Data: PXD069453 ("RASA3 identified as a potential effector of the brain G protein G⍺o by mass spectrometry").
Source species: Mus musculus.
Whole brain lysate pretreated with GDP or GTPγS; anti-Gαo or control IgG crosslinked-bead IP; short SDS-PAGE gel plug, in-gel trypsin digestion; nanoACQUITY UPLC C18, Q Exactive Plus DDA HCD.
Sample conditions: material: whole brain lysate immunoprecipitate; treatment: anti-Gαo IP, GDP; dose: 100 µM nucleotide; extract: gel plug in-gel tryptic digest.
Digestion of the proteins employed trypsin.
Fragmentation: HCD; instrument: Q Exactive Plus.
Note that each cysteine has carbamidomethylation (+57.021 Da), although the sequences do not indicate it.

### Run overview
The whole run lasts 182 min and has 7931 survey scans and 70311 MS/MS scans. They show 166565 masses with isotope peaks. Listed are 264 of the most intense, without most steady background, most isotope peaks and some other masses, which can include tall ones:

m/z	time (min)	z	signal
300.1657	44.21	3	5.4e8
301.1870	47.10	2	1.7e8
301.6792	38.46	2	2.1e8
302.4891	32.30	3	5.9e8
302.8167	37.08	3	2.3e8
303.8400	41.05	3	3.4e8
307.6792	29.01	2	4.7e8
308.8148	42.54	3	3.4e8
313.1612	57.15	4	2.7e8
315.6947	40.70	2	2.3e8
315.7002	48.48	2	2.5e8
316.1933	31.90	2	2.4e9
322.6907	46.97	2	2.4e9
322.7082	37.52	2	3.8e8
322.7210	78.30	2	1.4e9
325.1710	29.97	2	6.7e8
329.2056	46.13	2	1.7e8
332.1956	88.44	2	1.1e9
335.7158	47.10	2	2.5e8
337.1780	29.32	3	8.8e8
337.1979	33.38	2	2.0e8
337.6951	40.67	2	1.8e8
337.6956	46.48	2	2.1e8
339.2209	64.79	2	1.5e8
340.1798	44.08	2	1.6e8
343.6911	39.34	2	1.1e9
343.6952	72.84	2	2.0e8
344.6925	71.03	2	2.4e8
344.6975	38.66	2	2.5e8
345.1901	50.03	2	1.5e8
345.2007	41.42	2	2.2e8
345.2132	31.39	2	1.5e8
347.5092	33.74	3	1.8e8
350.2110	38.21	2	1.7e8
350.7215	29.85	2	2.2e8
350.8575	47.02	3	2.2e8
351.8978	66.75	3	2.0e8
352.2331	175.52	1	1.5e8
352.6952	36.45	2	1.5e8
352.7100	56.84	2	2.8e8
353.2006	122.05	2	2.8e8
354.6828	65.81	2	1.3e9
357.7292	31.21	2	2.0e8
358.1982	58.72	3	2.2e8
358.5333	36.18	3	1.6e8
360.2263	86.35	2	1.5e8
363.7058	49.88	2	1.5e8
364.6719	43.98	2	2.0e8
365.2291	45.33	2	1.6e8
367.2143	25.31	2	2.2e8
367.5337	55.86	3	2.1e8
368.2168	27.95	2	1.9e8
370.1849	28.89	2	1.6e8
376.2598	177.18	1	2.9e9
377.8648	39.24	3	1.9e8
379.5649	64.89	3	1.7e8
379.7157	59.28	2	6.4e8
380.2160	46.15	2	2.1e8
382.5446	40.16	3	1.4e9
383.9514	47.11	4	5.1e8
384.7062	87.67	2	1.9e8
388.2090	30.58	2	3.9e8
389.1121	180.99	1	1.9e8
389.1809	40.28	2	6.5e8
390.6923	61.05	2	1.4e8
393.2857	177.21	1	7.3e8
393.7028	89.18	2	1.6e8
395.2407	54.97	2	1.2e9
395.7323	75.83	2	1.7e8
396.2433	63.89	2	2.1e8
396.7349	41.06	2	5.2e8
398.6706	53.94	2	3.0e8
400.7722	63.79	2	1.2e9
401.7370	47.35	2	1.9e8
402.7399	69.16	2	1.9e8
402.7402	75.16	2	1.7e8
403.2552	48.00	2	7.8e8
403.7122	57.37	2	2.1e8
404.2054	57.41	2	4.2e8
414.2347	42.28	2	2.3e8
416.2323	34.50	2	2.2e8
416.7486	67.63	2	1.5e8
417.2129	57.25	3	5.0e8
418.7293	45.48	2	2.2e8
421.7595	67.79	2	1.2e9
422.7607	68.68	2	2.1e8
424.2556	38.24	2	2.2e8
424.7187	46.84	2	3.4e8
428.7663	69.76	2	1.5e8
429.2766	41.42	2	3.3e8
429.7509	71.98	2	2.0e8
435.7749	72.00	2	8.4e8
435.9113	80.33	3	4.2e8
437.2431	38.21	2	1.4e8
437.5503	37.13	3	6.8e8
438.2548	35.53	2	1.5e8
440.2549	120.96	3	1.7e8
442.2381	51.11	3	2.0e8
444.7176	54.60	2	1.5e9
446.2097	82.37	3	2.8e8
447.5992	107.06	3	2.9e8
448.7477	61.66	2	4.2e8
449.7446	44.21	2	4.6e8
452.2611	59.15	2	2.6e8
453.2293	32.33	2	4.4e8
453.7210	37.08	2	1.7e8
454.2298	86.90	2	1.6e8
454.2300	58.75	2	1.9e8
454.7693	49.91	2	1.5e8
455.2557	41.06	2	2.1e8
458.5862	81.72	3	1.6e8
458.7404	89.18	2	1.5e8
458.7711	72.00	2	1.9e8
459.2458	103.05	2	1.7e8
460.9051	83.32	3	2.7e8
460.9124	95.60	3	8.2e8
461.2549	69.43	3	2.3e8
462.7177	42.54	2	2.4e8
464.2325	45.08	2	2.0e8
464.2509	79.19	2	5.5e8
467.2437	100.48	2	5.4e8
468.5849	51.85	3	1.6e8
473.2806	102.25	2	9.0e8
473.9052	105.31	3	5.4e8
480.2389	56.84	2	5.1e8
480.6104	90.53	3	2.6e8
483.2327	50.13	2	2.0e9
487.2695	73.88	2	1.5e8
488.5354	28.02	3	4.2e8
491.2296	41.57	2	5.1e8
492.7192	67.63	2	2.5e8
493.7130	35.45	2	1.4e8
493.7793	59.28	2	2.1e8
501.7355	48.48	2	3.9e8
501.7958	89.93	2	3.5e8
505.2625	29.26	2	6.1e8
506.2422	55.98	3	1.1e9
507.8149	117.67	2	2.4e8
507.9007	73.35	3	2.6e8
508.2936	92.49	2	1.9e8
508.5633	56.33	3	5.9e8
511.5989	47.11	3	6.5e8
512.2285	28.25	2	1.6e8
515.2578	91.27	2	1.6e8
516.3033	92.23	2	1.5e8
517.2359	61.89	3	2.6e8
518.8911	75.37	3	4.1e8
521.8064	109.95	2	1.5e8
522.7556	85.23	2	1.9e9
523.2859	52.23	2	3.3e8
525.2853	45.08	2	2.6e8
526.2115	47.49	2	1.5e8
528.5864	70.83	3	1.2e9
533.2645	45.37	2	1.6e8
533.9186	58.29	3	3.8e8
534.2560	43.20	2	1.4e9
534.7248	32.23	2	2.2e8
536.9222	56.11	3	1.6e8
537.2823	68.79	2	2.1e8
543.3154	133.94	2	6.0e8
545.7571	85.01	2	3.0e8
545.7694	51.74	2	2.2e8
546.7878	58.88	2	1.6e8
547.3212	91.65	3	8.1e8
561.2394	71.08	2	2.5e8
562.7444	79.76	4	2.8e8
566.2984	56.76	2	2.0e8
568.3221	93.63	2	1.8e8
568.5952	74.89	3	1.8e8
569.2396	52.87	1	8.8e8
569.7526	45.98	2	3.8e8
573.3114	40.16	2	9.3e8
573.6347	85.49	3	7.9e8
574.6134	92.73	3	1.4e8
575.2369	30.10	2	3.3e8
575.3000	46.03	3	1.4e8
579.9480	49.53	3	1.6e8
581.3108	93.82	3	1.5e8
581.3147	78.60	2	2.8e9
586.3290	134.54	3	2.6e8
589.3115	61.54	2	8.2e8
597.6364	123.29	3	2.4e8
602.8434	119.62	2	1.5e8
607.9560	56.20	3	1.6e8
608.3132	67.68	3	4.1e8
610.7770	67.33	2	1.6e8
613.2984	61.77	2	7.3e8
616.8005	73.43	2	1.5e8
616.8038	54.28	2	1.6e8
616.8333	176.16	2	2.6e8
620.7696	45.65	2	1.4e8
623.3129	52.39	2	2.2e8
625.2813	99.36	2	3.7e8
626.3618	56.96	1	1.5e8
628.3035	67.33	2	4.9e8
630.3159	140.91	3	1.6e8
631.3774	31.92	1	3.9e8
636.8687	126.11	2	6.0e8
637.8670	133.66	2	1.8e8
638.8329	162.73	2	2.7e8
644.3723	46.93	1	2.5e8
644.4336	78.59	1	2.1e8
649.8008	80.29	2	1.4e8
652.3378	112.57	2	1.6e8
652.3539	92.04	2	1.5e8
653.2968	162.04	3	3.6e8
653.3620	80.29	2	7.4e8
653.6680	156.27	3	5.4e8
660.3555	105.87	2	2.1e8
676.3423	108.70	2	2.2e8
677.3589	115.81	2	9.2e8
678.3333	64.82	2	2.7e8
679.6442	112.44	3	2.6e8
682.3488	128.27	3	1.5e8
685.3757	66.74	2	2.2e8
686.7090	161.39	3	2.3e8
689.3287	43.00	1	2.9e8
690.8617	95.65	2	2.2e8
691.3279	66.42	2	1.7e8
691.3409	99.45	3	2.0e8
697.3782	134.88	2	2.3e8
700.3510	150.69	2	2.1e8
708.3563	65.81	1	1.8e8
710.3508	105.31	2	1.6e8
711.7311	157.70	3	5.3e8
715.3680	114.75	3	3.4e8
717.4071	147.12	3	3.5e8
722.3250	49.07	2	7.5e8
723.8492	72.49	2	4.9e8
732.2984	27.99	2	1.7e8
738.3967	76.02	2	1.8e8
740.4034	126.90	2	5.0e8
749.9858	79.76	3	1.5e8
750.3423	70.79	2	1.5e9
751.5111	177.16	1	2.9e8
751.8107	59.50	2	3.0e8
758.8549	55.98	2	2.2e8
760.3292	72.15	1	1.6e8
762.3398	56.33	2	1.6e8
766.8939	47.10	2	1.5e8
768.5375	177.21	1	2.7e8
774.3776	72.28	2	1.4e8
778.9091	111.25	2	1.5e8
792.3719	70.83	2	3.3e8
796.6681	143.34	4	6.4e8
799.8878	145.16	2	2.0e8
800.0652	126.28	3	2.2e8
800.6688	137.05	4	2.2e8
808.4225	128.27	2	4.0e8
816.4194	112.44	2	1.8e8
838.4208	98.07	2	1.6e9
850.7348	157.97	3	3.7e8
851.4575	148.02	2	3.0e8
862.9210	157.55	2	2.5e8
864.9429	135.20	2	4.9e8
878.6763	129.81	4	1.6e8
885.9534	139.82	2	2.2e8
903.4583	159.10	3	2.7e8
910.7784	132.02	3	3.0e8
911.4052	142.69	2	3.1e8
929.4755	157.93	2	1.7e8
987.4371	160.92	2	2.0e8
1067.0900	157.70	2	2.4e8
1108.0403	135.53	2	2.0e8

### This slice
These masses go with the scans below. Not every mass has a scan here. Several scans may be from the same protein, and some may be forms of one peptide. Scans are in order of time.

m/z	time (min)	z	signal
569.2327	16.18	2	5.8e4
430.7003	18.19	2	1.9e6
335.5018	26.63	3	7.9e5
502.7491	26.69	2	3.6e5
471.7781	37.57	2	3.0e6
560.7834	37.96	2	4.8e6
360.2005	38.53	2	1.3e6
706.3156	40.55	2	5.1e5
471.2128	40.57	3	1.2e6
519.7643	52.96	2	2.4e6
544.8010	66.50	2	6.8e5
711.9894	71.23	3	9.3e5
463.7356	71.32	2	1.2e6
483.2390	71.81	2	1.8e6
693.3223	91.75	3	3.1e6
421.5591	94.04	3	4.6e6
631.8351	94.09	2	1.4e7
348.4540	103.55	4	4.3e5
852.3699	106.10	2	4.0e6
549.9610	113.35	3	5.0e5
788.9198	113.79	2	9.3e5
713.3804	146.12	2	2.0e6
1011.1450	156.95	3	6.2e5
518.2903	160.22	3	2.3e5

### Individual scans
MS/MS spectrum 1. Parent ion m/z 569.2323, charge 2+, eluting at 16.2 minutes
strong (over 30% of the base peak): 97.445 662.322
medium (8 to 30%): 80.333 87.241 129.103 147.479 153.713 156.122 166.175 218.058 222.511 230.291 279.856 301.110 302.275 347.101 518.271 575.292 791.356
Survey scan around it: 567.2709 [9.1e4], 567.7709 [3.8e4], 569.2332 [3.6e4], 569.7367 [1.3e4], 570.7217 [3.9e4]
Fragment annotation:
- b2, 218.058
- b3, 347.101
- y5, 518.271
- y6, 575.292
- y7, 662.322
- y8, 791.356
Possible identities:
- CGEESGGASQR, probability 99%
Protein: Pleckstrin homology-like domain family B member 1 (Phldb1, Q6PDH0)

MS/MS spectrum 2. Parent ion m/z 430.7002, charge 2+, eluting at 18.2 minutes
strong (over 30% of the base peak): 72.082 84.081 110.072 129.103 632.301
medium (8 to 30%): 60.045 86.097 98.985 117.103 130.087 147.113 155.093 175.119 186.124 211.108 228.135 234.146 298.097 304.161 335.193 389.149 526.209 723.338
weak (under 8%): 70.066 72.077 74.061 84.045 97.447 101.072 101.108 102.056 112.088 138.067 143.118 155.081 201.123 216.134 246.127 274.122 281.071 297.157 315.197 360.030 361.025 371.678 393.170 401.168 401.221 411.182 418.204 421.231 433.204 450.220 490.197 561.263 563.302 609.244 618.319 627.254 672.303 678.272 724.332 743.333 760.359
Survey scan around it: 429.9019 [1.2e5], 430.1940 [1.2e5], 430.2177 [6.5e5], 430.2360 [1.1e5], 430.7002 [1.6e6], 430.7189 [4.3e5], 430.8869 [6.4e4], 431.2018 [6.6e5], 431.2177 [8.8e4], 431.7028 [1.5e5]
Fragment annotation:
- S immonium, 60.045
- T immonium, 74.061
- K-NH3 immonium, 84.081
- L/I immonium, 86.097
- K immonium, 101.108
- H immonium, 110.072
- y1-H2O, 129.103
- y1-NH3, 130.087
- y1, 147.113
- y2-H2O, 216.134
- y2, 234.146
- b2, 298.097
- y3, 335.193
- int. CLD, 389.149
- b3-H2O, 393.170
- b3, 411.182
- y4, 450.220
- int. CLDT, 490.197
- b4, 526.209
- y5, 563.302
- b5-H2O, 609.244
- b5, 627.254
- y6, 723.338
Possible identities:
- HCLDTSK, probability 99%
Protein: Long-chain fatty acid transport protein 4 (Slc27a4, Q91VE0)

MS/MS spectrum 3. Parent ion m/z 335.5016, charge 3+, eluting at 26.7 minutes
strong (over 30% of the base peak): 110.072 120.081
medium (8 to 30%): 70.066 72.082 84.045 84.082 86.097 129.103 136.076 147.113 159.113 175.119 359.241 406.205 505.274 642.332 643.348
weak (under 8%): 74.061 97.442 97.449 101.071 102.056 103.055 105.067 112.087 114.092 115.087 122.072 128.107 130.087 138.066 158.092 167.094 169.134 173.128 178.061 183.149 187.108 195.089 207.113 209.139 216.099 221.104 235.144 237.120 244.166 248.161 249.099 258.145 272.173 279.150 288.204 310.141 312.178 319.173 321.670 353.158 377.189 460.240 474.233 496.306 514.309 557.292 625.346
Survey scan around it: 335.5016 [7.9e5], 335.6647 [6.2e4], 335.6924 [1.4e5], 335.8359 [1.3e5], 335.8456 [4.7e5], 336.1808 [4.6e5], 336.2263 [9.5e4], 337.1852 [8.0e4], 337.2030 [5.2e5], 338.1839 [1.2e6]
Fragment annotation:
- V immonium, 72.082
- Q-NH3 immonium, 84.045
- Q immonium, 101.071
- H immonium, 110.072
- R-NH3 immonium, 112.087
- F immonium, 120.081
- y1-NH3, 158.092
- int. VS-CO, 159.113
- y1, 175.119
- int. VS, 187.108
- a2, 207.113
- int. SQ, 216.099
- y3, 319.173
- y6(2+), 321.670
- int. SQH, 353.158
- y7-NH3(2+), 377.189
- y4, 406.205
- y5, 505.274
- y6, 642.332
Possible identities:
- FSQHVSGSR, probability 98%
Protein: MAP kinase-activating death domain protein (Madd, Q80U28)

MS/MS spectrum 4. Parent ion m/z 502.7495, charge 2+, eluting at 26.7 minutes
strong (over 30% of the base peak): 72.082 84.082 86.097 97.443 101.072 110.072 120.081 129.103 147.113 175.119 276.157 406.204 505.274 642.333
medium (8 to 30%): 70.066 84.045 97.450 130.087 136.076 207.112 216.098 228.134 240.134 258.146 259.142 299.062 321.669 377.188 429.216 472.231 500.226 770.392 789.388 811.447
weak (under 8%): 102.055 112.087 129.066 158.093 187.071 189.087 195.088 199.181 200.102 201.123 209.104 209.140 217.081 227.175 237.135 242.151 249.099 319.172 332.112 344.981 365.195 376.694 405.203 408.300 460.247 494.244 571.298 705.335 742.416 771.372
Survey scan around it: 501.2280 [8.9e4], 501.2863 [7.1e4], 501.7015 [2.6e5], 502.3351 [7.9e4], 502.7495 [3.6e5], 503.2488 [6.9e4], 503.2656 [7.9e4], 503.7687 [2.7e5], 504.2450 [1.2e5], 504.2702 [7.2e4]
Same neutral mass as scan 3, in a different charge state and at about the same time. Shared peaks include scan 3's y1, y3, y4, y5, y6 and y6(2+).
Fragment annotation:
- V immonium, 72.082
- Q-NH3 immonium, 84.045
- Q immonium, 101.072
- H immonium, 110.072
- R-NH3 immonium, 112.087
- F immonium, 120.081
- y1-NH3, 158.093
- y1, 175.119
- a2, 207.112
- int. HV-CO, 209.140
- int. SQ, 216.098
- int. HV, 237.135
- y3, 319.172
- y6(2+), 321.669
- int. QHV, 365.195
- y7-H2O(2+), 376.694
- y7-NH3(2+), 377.188
- y4, 406.204
- y8(2+), 429.216
- a4, 472.231
- b4, 500.226
- y5, 505.274
- y6, 642.333
- y7, 770.392
Possible identities:
- FSQHVSGSR, probability 99%
Protein: MAP kinase-activating death domain protein (Madd, Q80U28)

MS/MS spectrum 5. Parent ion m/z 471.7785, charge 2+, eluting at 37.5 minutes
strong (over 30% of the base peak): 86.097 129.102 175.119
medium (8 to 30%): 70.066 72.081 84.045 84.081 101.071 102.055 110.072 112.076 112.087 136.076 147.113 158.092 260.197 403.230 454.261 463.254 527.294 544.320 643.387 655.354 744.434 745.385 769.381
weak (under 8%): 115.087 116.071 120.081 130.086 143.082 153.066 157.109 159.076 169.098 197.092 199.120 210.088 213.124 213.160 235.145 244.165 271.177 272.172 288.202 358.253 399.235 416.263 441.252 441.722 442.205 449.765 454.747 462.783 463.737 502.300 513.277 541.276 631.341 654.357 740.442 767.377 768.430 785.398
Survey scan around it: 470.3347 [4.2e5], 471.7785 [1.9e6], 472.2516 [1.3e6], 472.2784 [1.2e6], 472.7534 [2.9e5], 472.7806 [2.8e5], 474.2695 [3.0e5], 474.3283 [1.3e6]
Fragment annotation:
- V immonium, 72.081
- Q-NH3 immonium, 84.045
- L/I immonium, 86.097
- Q immonium, 101.071
- R-NH3 immonium, 112.087
- y1-H2O, 157.109
- y1-NH3, 158.092
- y1, 175.119
- b1, 199.120
- y2-NH3, 271.177
- a2, 272.172
- y2, 288.202
- b3, 399.235
- y3, 416.263
- b4, 527.294
- y4, 544.320
- y5, 643.387
- b5, 655.354
- a6, 740.442
- y6, 744.434
- b6, 768.430
Possible identities:
- [Acetyl]-RTVQQLR, probability 85%
Protein: Guanine nucleotide-binding protein G(I)/G(S)/G(O) subunit gamma-12 (Gng12, Q9DAS9) (or a close relative)

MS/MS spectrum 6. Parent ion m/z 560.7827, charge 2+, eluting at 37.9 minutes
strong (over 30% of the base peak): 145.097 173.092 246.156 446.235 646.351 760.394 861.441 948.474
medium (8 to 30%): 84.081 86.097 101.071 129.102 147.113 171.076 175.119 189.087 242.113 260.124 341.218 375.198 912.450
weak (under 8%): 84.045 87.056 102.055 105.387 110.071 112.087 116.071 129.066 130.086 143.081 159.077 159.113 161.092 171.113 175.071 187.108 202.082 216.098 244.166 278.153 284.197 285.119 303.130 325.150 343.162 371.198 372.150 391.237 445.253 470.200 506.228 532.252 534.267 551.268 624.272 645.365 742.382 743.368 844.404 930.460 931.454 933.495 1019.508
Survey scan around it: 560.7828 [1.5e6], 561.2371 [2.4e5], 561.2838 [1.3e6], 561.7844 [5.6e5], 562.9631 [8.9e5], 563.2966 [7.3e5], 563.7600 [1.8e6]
Fragment annotation:
- L/I immonium, 86.097
- N immonium, 87.056
- R-NH3 immonium, 112.087
- a2, 145.097
- int. AS, 159.077
- int. ST-CO, 161.092
- int. ST-H2O, 171.076
- b2, 173.092
- y1, 175.119
- int. ST, 189.087
- int. NS, 202.082
- int. TN, 216.098
- b3-H2O, 242.113
- y2, 246.156
- b3, 260.124
- int. STN-H2O, 285.119
- int. STN, 303.130
- b4-H2O, 343.162
- y3, 375.198
- y4, 446.235
- y6, 646.351
- y7-H2O, 742.382
- y7-NH3, 743.368
- y7, 760.394
- y8, 861.441
- y9-H2O, 930.460
- y9-NH3, 931.454
- y9, 948.474
- y10, 1019.508
Possible identities:
- TASTNSIAQ[Deamidated]AR, probability 99%
Protein: Guanine nucleotide-binding protein G(I)/G(S)/G(O) subunit gamma-12 (Gng12, Q9DAS9)

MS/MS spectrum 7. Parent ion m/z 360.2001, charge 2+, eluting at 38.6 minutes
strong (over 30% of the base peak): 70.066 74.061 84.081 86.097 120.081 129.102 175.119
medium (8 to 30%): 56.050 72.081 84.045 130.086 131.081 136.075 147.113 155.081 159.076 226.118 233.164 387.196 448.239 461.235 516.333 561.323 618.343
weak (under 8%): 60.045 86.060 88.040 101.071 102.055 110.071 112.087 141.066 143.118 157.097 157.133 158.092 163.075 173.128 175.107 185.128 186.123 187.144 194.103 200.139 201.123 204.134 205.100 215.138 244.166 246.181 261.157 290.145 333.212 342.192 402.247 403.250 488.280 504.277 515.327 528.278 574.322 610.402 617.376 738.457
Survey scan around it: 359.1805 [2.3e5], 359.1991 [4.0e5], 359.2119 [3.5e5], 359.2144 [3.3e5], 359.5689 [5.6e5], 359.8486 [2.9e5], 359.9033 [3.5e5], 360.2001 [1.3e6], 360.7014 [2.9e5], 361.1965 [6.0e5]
Fragment annotation:
- S immonium, 60.045
- V immonium, 72.081
- a1, 74.061
- K-NH3 immonium, 84.081
- L/I immonium, 86.097
- D immonium, 88.040
- y1-H2O, 129.102
- y1-NH3, 130.086
- a2, 131.081
- b2-H2O, 141.066
- y1, 147.113
- b2, 159.076
- a3, 244.166
- y2, 246.181
- y3, 333.212
- y4, 448.239
- y5, 561.323
- y6, 618.343
Possible identities:
- TGLDSVK, probability 99%
Protein: Ryanodine receptor 2 (Ryr2, E9Q401)

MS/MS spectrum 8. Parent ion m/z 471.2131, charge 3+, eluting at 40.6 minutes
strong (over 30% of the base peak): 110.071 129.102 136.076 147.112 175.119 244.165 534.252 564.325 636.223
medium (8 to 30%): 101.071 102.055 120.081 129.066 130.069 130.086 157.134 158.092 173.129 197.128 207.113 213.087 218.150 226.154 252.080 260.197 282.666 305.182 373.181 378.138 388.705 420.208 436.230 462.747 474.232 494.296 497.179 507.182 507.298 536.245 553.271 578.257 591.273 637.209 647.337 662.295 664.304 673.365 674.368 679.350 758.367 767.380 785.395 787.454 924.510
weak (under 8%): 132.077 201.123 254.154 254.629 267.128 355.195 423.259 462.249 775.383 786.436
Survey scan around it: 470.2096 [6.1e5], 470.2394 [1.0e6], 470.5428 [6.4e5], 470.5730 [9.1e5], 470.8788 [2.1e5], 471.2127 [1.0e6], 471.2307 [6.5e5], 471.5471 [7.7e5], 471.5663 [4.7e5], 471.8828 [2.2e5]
Fragment annotation:
- Q immonium, 101.071
- E immonium, 102.055
- H immonium, 110.071
- F immonium, 120.081
- y1-H2O, 129.102
- y1-NH3, 130.086
- y1, 147.112
- a2, 213.087
- y4(2+), 254.154
- y5(2+), 282.666
- b3, 378.138
- y7(2+), 388.705
- b4, 507.182
- y4, 507.298
- y5, 564.325
- b5, 636.223
- y6, 679.350
Possible identities:
- [Gln->pyro-Glu]-QEHEEPDGGFRK, probability 99%
Protein: Protein phosphatase 1 regulatory subunit 12C (Ppp1r12c, Q3UMT1)

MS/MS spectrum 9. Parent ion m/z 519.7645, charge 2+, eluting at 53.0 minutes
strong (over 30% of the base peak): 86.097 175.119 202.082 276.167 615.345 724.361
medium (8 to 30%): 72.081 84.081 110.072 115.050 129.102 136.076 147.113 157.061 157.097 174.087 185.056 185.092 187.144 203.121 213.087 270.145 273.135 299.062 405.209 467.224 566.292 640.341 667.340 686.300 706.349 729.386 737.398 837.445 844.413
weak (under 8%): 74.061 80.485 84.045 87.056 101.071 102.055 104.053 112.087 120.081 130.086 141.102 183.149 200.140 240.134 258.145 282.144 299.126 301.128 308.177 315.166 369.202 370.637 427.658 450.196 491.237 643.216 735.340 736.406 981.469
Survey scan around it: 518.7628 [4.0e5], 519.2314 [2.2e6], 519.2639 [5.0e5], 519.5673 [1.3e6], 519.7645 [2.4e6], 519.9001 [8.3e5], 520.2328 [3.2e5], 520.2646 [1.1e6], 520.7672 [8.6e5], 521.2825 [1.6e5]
Fragment annotation:
- V immonium, 72.081
- T immonium, 74.061
- E-H2O immonium, 84.045
- L/I immonium, 86.097
- N immonium, 87.056
- E immonium, 102.055
- R-NH3 immonium, 112.087
- Y immonium, 136.076
- a2, 174.087
- y1, 175.119
- b2-NH3, 185.056
- b2, 202.082
- int. GTV-H2O, 240.134
- int. GTV, 258.145
- b3, 315.166
- y3-NH3, 450.196
- y3, 467.224
- y4, 566.292
- y5, 667.340
- y6-H2O, 706.349
- y6, 724.361
- y7, 837.445
Possible identities:
- SNIGTVYER, probability 99%
Protein: MAP kinase-activating death domain protein (Madd, Q80U28)

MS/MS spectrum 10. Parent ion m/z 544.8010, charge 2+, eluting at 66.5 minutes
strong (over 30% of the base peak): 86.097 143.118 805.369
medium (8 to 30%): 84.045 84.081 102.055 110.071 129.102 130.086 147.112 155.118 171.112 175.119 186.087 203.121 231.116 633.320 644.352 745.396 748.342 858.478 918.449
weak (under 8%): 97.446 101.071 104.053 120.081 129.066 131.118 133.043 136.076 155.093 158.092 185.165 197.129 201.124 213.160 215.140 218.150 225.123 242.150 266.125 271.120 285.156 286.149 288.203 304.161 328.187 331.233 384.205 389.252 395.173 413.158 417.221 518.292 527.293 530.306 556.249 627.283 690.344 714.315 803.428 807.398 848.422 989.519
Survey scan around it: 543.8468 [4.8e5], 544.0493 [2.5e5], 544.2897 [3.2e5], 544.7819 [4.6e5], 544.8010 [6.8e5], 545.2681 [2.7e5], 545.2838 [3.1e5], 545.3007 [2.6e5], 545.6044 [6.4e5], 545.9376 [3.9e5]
Fragment annotation:
- Q-NH3 immonium, 84.045
- L/I immonium, 86.097
- Q immonium, 101.071
- M immonium, 104.053
- y1-NH3, 158.092
- y1, 175.119
- a2, 203.121
- b2, 231.116
- y3, 417.221
- y4, 530.306
- y5, 644.352
- y6, 745.396
- y7, 858.478
- y8, 989.519
Possible identities:
- VMLTNIQNR, probability 90%
Protein: Tetratricopeptide repeat protein 7B (Ttc7b, E9Q6P5)

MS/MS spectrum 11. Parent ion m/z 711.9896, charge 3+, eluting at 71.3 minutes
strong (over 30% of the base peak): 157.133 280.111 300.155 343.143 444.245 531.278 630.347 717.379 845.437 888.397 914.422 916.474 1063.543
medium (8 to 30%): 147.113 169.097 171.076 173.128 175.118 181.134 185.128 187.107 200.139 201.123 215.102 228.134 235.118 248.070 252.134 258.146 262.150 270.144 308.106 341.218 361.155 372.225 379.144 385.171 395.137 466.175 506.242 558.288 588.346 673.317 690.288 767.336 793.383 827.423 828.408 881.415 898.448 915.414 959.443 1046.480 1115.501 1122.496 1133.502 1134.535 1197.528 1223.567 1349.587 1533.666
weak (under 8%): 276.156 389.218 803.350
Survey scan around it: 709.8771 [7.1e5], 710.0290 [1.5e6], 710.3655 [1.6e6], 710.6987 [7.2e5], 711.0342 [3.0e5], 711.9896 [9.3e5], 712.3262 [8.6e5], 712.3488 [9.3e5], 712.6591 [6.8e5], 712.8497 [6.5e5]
Fragment annotation:
- a2, 157.133
- y1, 175.118
- b2, 185.128
- y2, 262.150
- b3, 300.155
- y15(2+), 767.336
- y8, 888.397
- y9, 959.443
- y10, 1046.480
- y11-H2O, 1115.501
- y11, 1133.502
- y13, 1349.587
- y15, 1533.666
Possible identities:
- AIDVMAPSSESSAPSHSMSSR, probability 99%
Protein: Isoform 2 of Disks large-associated protein 4 (Dlgap4, B1AZP2-2)
Looks chimeric with: LSCFAQSVSPAEK, 2+, precursor 712.35. Ions: y1 147.113, b2 201.123, y2 276.156, b3 361.155, y4 444.245, y5 531.278, y6 630.347, y7 717.379, y8 845.437, y9 916.474, y10 1063.543, y11 1223.567

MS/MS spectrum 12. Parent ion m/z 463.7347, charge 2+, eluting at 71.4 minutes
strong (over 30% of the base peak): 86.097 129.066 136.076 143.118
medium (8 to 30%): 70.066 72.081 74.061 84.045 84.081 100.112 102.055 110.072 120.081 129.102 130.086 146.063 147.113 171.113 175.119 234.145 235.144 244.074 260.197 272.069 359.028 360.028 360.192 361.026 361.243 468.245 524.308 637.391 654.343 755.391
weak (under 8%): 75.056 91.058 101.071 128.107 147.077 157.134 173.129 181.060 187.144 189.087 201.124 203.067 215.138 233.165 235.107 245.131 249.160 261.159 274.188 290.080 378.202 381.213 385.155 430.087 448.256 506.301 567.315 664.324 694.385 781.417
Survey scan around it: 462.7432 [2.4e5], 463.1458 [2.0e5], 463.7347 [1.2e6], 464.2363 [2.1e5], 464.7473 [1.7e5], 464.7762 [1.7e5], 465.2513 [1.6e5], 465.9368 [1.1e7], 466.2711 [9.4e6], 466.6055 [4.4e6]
Fragment annotation:
- T immonium, 74.061
- E-H2O immonium, 84.045
- K-NH3 immonium, 84.081
- L/I immonium, 86.097
- a1, 102.055
- y1-H2O, 129.102
- y1-NH3, 130.086
- Y immonium, 136.076
- y1, 147.113
- y2, 260.197
- b2-H2O, 272.069
- b2, 290.080
- int. LYT-H2O, 360.192
- y3, 361.243
- int. LYT, 378.202
- b3-H2O, 385.155
- y4-H2O, 506.301
- y4, 524.308
- y5, 637.391
Possible identities:
- ECLYTLK, probability 99%
Protein: MAP kinase-activating death domain protein (Madd, Q80U28)

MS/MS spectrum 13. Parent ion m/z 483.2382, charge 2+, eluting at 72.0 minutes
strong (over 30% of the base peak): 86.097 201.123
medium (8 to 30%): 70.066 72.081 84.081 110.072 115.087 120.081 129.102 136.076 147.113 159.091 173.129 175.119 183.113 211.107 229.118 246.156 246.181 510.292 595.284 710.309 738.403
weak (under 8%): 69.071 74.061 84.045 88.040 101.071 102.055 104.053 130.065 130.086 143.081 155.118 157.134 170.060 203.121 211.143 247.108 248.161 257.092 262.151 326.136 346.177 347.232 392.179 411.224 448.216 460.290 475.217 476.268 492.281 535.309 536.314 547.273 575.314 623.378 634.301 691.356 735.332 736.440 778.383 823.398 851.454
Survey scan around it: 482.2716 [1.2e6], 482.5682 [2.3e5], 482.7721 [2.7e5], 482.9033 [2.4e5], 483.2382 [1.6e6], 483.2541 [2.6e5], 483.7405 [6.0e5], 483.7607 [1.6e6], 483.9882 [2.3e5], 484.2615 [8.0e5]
Fragment annotation:
- L/I immonium, 86.097
- D immonium, 88.040
- a2, 115.087
- F immonium, 120.081
- b2, 143.081
- y1, 175.119
- y2, 246.156
- y4, 448.216
- y5, 595.284
- y6, 710.309
- y7, 823.398
Possible identities:
- AALDFSDAR, probability 99%
Protein: Ryanodine receptor 2 (Ryr2, E9Q401)

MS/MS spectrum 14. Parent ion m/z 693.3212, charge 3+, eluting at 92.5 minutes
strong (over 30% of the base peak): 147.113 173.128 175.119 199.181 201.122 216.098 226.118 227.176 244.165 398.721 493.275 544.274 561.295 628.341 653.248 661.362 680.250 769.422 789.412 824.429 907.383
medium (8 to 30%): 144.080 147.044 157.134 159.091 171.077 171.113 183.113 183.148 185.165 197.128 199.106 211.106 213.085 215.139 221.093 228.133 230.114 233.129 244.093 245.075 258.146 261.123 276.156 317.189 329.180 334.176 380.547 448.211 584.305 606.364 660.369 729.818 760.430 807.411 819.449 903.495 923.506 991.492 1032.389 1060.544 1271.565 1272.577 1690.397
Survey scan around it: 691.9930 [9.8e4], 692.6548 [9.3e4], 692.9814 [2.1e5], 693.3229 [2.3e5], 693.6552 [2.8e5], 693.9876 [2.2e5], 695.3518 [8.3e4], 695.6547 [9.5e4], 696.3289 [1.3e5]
Fragment annotation: no assignments
Possible identities: no peptide assigned

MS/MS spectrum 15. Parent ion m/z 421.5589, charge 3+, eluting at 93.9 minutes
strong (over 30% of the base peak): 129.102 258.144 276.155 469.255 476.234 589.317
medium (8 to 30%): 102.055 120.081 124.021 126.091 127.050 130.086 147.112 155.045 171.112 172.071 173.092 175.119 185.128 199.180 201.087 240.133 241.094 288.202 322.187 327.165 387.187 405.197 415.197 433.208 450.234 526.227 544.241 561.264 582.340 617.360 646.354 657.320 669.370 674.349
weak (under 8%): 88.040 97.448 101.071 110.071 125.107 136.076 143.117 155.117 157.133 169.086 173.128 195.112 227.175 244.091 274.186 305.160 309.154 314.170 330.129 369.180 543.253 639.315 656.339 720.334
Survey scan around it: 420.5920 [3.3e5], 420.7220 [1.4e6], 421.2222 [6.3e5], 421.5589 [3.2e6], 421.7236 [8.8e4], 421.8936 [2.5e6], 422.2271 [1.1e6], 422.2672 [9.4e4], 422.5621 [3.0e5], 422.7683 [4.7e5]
Fragment annotation:
- E immonium, 102.055
- y1-H2O, 129.102
- y1-NH3, 130.086
- y1, 147.112
- int. IA-CO, 157.133
- int. AE-CO, 173.092
- int. IA, 185.128
- int. LI-CO, 199.180
- int. AE, 201.087
- int. LI, 227.175
- y2-H2O, 258.144
- y2, 276.155
- int. IAE, 314.170
- int. AEE, 330.129
- y3-H2O, 387.187
- y3, 405.197
- y4, 476.234
- b5-H2O, 543.253
- b5-NH3, 544.241
- b5, 561.264
- y5, 589.317
- a6, 646.354
- b6-H2O, 656.339
- b6-NH3, 657.320
- b6, 674.349
Possible identities:
- STRESLIAEEK, probability 99%
Protein: Phospholipid phosphatase-related protein type 1 (Plppr1, Q8BFZ2)

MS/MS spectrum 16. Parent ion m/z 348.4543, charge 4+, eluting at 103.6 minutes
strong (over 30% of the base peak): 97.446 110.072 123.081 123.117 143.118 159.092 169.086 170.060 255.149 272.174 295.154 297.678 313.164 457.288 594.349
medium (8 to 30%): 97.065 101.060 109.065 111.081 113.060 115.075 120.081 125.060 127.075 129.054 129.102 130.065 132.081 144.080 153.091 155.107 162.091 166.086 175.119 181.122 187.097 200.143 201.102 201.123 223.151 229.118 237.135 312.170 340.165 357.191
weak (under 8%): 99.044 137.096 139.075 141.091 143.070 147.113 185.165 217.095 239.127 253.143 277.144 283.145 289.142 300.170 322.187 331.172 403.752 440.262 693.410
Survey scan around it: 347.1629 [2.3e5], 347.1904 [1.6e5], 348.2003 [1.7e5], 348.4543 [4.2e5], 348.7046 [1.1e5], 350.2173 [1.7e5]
Fragment annotation:
- H immonium, 110.072
- W immonium, 159.092
- y1, 175.119
- y2-NH3, 255.149
- y2, 272.174
- y5(2+), 297.678
- b2, 300.170
- b3, 357.191
- y7(2+), 403.752
- y4-NH3, 440.262
- y4, 457.288
- y5, 594.349
- y6, 693.410
Possible identities:
- WIGLDLVHGKPR, probability 99%
Protein: T-complex protein 1 subunit alpha (Tcp1, P11983)

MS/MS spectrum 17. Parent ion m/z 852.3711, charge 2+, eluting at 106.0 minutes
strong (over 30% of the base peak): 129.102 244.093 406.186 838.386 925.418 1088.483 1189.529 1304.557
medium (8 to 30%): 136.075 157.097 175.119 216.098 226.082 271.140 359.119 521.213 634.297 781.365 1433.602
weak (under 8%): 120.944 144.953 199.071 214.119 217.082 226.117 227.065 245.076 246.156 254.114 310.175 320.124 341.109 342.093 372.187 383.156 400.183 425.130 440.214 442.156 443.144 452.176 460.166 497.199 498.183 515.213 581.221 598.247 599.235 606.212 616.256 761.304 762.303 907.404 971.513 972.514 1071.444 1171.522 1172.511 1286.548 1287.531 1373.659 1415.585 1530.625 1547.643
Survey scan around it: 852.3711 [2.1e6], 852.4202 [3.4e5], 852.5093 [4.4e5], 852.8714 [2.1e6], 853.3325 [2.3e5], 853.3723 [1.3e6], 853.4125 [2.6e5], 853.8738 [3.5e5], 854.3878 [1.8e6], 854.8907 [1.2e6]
Fragment annotation:
- a2, 129.102
- Y immonium, 136.075
- b2, 157.097
- y1, 175.119
- int. DT-H2O, 199.071
- int. VN, 214.119
- int. NE-CO, 216.098
- int. DT, 217.082
- int. NE-H2O, 226.082
- int. ED-H2O, 227.065
- int. NE, 244.093
- int. ED, 245.076
- y2, 246.156
- b3-NH3, 254.114
- b3, 271.140
- int. NED-H2O, 341.109
- int. NED, 359.119
- a4, 372.187
- b4-NH3, 383.156
- b4, 400.183
- y3, 406.186
- int. NEDT, 460.166
- b5-H2O, 497.199
- b5-NH3, 498.183
- b5, 515.213
- y4, 521.213
- b6-H2O, 598.247
- b6-NH3, 599.235
- b6, 616.256
- y5, 634.297
- b7-H2O, 761.304
- y6, 781.365
- y7, 838.386
- y8-H2O, 907.404
- y8, 925.418
- y9, 1088.483
- y10-H2O, 1171.522
- y10-NH3, 1172.511
- y10, 1189.529
- y11-H2O, 1286.548
- y11-NH3, 1287.531
- y11, 1304.557
- y12-H2O, 1415.585
- y12, 1433.602
- y13-NH3, 1530.625
- y13, 1547.643
Possible identities:
- GVNEDTYSGFLDCAR, probability 99%
Protein: Mitochondrial glutamate carrier 1 (Slc25a22, Q9D6M3)

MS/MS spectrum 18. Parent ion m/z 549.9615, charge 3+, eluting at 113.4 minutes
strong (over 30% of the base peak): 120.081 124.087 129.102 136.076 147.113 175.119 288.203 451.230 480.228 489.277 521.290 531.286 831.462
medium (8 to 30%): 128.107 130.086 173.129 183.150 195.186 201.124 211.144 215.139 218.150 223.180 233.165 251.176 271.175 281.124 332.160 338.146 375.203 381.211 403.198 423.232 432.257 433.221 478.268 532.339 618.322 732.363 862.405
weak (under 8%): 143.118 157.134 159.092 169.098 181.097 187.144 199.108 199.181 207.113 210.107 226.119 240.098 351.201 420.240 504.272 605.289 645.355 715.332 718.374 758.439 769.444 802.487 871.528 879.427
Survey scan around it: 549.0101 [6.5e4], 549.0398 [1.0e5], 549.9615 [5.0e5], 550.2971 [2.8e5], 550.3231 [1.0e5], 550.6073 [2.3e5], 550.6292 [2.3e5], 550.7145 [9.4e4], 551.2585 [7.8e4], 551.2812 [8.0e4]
Fragment annotation:
- F immonium, 120.081
- y1, 175.119
- y2-NH3, 271.175
- y2, 288.203
- y4, 432.257
- y5, 489.277
- y6, 618.322
- y7-NH3, 715.332
- y7, 732.363
- b7, 769.444
- y8-NH3, 862.405
- y8, 879.427
Possible identities:
- IKDVLAEFNEGGSLR, probability 98%
Protein: Diacylglycerol kinase gamma (Dgkg, Q91WG7)

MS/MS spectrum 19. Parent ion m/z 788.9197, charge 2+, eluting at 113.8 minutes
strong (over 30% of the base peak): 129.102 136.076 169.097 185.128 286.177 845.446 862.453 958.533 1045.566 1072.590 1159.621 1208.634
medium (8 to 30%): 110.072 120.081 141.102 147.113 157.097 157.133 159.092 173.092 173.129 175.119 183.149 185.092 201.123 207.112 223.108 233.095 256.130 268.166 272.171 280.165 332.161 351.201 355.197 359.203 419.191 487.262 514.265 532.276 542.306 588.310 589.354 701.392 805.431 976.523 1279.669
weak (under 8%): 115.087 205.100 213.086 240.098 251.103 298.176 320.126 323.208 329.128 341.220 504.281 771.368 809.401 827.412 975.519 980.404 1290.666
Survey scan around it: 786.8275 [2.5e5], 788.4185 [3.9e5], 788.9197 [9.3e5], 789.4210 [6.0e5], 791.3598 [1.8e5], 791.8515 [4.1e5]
Fragment annotation:
- Y immonium, 136.076
- a2, 173.129
- y1, 175.119
- b2, 201.123
- int. SPA, 256.130
- y2, 272.171
- b3-H2O, 280.165
- b3, 298.176
- int. PAY, 332.161
- b4-H2O, 351.201
- y3, 359.203
- int. SPAY, 419.191
- y5, 487.262
- a5, 504.281
- b5-H2O, 514.265
- b5, 532.276
- y6, 588.310
- y7, 701.392
- y9, 845.446
- y10, 958.533
- y11, 1045.566
- y12, 1208.634
- y13, 1279.669
Possible identities:
- LSPAYSLGSLTGASPR, probability 99%
Protein: Pleckstrin homology-like domain family B member 1 (Phldb1, Q6PDH0)

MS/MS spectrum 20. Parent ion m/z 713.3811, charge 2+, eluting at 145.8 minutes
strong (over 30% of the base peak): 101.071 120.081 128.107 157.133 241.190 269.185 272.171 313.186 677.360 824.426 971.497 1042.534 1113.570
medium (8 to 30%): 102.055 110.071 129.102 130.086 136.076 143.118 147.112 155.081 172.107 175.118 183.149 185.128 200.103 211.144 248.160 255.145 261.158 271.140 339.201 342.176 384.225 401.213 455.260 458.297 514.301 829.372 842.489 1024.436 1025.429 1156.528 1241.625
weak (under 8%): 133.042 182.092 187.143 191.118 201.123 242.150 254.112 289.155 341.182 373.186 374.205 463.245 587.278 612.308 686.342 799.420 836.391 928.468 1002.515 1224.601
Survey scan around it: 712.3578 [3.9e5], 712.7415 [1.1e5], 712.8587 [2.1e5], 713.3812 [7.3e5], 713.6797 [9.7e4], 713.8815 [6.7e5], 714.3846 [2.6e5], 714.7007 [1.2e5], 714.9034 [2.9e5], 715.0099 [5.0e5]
Fragment annotation: no assignments
Possible identities: unassigned

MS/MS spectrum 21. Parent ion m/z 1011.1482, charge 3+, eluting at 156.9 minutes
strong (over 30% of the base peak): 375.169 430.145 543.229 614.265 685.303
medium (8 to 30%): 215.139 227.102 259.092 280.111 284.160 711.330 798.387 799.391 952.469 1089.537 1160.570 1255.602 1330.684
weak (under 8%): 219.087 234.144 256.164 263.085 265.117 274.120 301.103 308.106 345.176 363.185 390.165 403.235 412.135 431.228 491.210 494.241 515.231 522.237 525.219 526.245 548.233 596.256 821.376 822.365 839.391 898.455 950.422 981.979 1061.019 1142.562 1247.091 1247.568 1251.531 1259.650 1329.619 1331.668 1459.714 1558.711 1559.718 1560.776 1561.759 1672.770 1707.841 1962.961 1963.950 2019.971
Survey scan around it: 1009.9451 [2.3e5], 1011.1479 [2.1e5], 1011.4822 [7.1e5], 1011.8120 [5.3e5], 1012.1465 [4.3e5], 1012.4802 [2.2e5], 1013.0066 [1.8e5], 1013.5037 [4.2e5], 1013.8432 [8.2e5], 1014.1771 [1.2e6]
Fragment annotation:
- b2, 215.139
- y2, 234.144
- y3-H2O, 345.176
- y3, 363.185
- b3, 375.169
- int. PEY, 390.165
- int. PEYT, 491.210
- a4, 494.241
- b4, 522.237
- y4, 526.245
- int. PEYTG, 548.233
- y6, 711.330
- y7-H2O, 821.376
- y7-NH3, 822.365
- y7, 839.391
- y8, 952.469
- y18(2+), 981.979
- y20(2+), 1061.019
- y9, 1089.537
- y21(2+), 1142.562
- y10, 1160.570
- y23-NH3(2+), 1247.091
- y23(2+), 1255.602
- y11, 1259.650
- y12, 1330.684
- y13, 1459.714
- y14, 1560.776
- y15, 1707.841
- y18, 1962.961
- y19, 2019.971
Possible identities:
- TICFPEYTGPSAFTEAVAHIQGQYESK, probability 99%
Protein: Isoform Alpha-2 of Guanine nucleotide-binding protein G(o) subunit alpha (Gnao1, P18872-2)

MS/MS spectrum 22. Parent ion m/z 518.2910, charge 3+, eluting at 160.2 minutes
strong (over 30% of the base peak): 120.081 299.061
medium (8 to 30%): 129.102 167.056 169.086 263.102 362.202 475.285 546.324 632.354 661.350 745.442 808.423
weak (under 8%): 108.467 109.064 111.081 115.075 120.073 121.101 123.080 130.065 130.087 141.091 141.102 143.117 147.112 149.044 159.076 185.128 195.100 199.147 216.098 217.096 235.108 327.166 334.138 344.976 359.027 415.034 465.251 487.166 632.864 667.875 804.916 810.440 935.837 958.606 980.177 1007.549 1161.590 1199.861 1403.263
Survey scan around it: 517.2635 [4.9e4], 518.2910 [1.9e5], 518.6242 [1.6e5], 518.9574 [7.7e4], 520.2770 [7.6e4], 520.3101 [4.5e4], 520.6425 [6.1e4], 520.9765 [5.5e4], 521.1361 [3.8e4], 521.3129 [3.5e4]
Fragment annotation:
- F immonium, 120.081
- y1-H2O, 129.102
- y1-NH3, 130.087
- y1, 147.112
- int. AL, 185.128
- int. SQ, 216.098
- int. FD-CO, 235.108
- int. FD, 263.102
- int. FDA, 334.138
- y3, 362.202
- y4, 475.285
- y5, 546.324
- b5, 632.354
- y6, 661.350
- b6, 745.442
- y7, 808.423
Possible identities:
- KLFWGIFDALSQK, probability 99%
Protein: Ryanodine receptor 2 (Ryr2, E9Q401)

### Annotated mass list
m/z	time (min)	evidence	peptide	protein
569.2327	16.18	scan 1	CGEESGGASQR	Phldb1
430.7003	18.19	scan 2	HCLDTSK	Slc27a4
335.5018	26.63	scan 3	FSQHVSGSR	Madd
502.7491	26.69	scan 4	FSQHVSGSR	Madd
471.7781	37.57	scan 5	[Acetyl]-RTVQQLR	Gng12 (or a close relative)
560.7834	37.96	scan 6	TASTNSIAQ[Deamidated]AR	Gng12
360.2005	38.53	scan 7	TGLDSVK	Ryr2
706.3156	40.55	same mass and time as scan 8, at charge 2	[Gln->pyro-Glu]-QEHEEPDGGFRK	Ppp1r12c
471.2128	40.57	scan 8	[Gln->pyro-Glu]-QEHEEPDGGFRK	Ppp1r12c
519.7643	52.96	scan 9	SNIGTVYER	Madd
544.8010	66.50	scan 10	VMLTNIQNR	Ttc7b
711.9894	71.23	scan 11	AIDVMAPSSESSAPSHSMSSR	Dlgap4
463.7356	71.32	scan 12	ECLYTLK	Madd
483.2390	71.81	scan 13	AALDFSDAR	Ryr2
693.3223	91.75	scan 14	unknown	-
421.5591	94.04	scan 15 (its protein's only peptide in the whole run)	STRESLIAEEK	Plppr1 (rests on one peptide)
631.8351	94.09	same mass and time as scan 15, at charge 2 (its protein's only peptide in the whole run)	STRESLIAEEK	Plppr1 (rests on one peptide)
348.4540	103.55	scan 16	WIGLDLVHGKPR	Tcp1
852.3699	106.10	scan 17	GVNEDTYSGFLDCAR	Slc25a22
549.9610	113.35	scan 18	IKDVLAEFNEGGSLR	Dgkg
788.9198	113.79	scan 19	LSPAYSLGSLTGASPR	Phldb1
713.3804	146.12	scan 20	unknown	-
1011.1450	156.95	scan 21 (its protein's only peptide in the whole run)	TICFPEYTGPSAFTEAVAHIQGQYESK	Gnao1 (rests on one peptide)
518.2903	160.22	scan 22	KLFWGIFDALSQK	Ryr2

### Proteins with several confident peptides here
- Scans 1 and 19: 2 peptides of Pleckstrin homology-like domain family B member 1 (Phldb1, Q6PDH0). These scans cover residues 540-555 and 669-679 of its 1371 residues.
- Scans 3, 4, 9 and 12: 3 peptides of MAP kinase-activating death domain protein (Madd, Q80U28). These scans cover residues 190-196, 795-803 and 1465-1473 of its 1577 residues.
- Scans 5 and 6: 2 peptides of Guanine nucleotide-binding protein G(I)/G(S)/G(O) subunit gamma-12 (Gng12, Q9DAS9). These scans cover residues 5-22 of its 72 residues. 1 of the peptides could also come from a close relative.
- Scans 7, 13 and 22: 3 peptides of Ryanodine receptor 2 (Ryr2, E9Q401). These scans cover residues 2642-2654, 3047-3053 and 4674-4682 of its 4966 residues.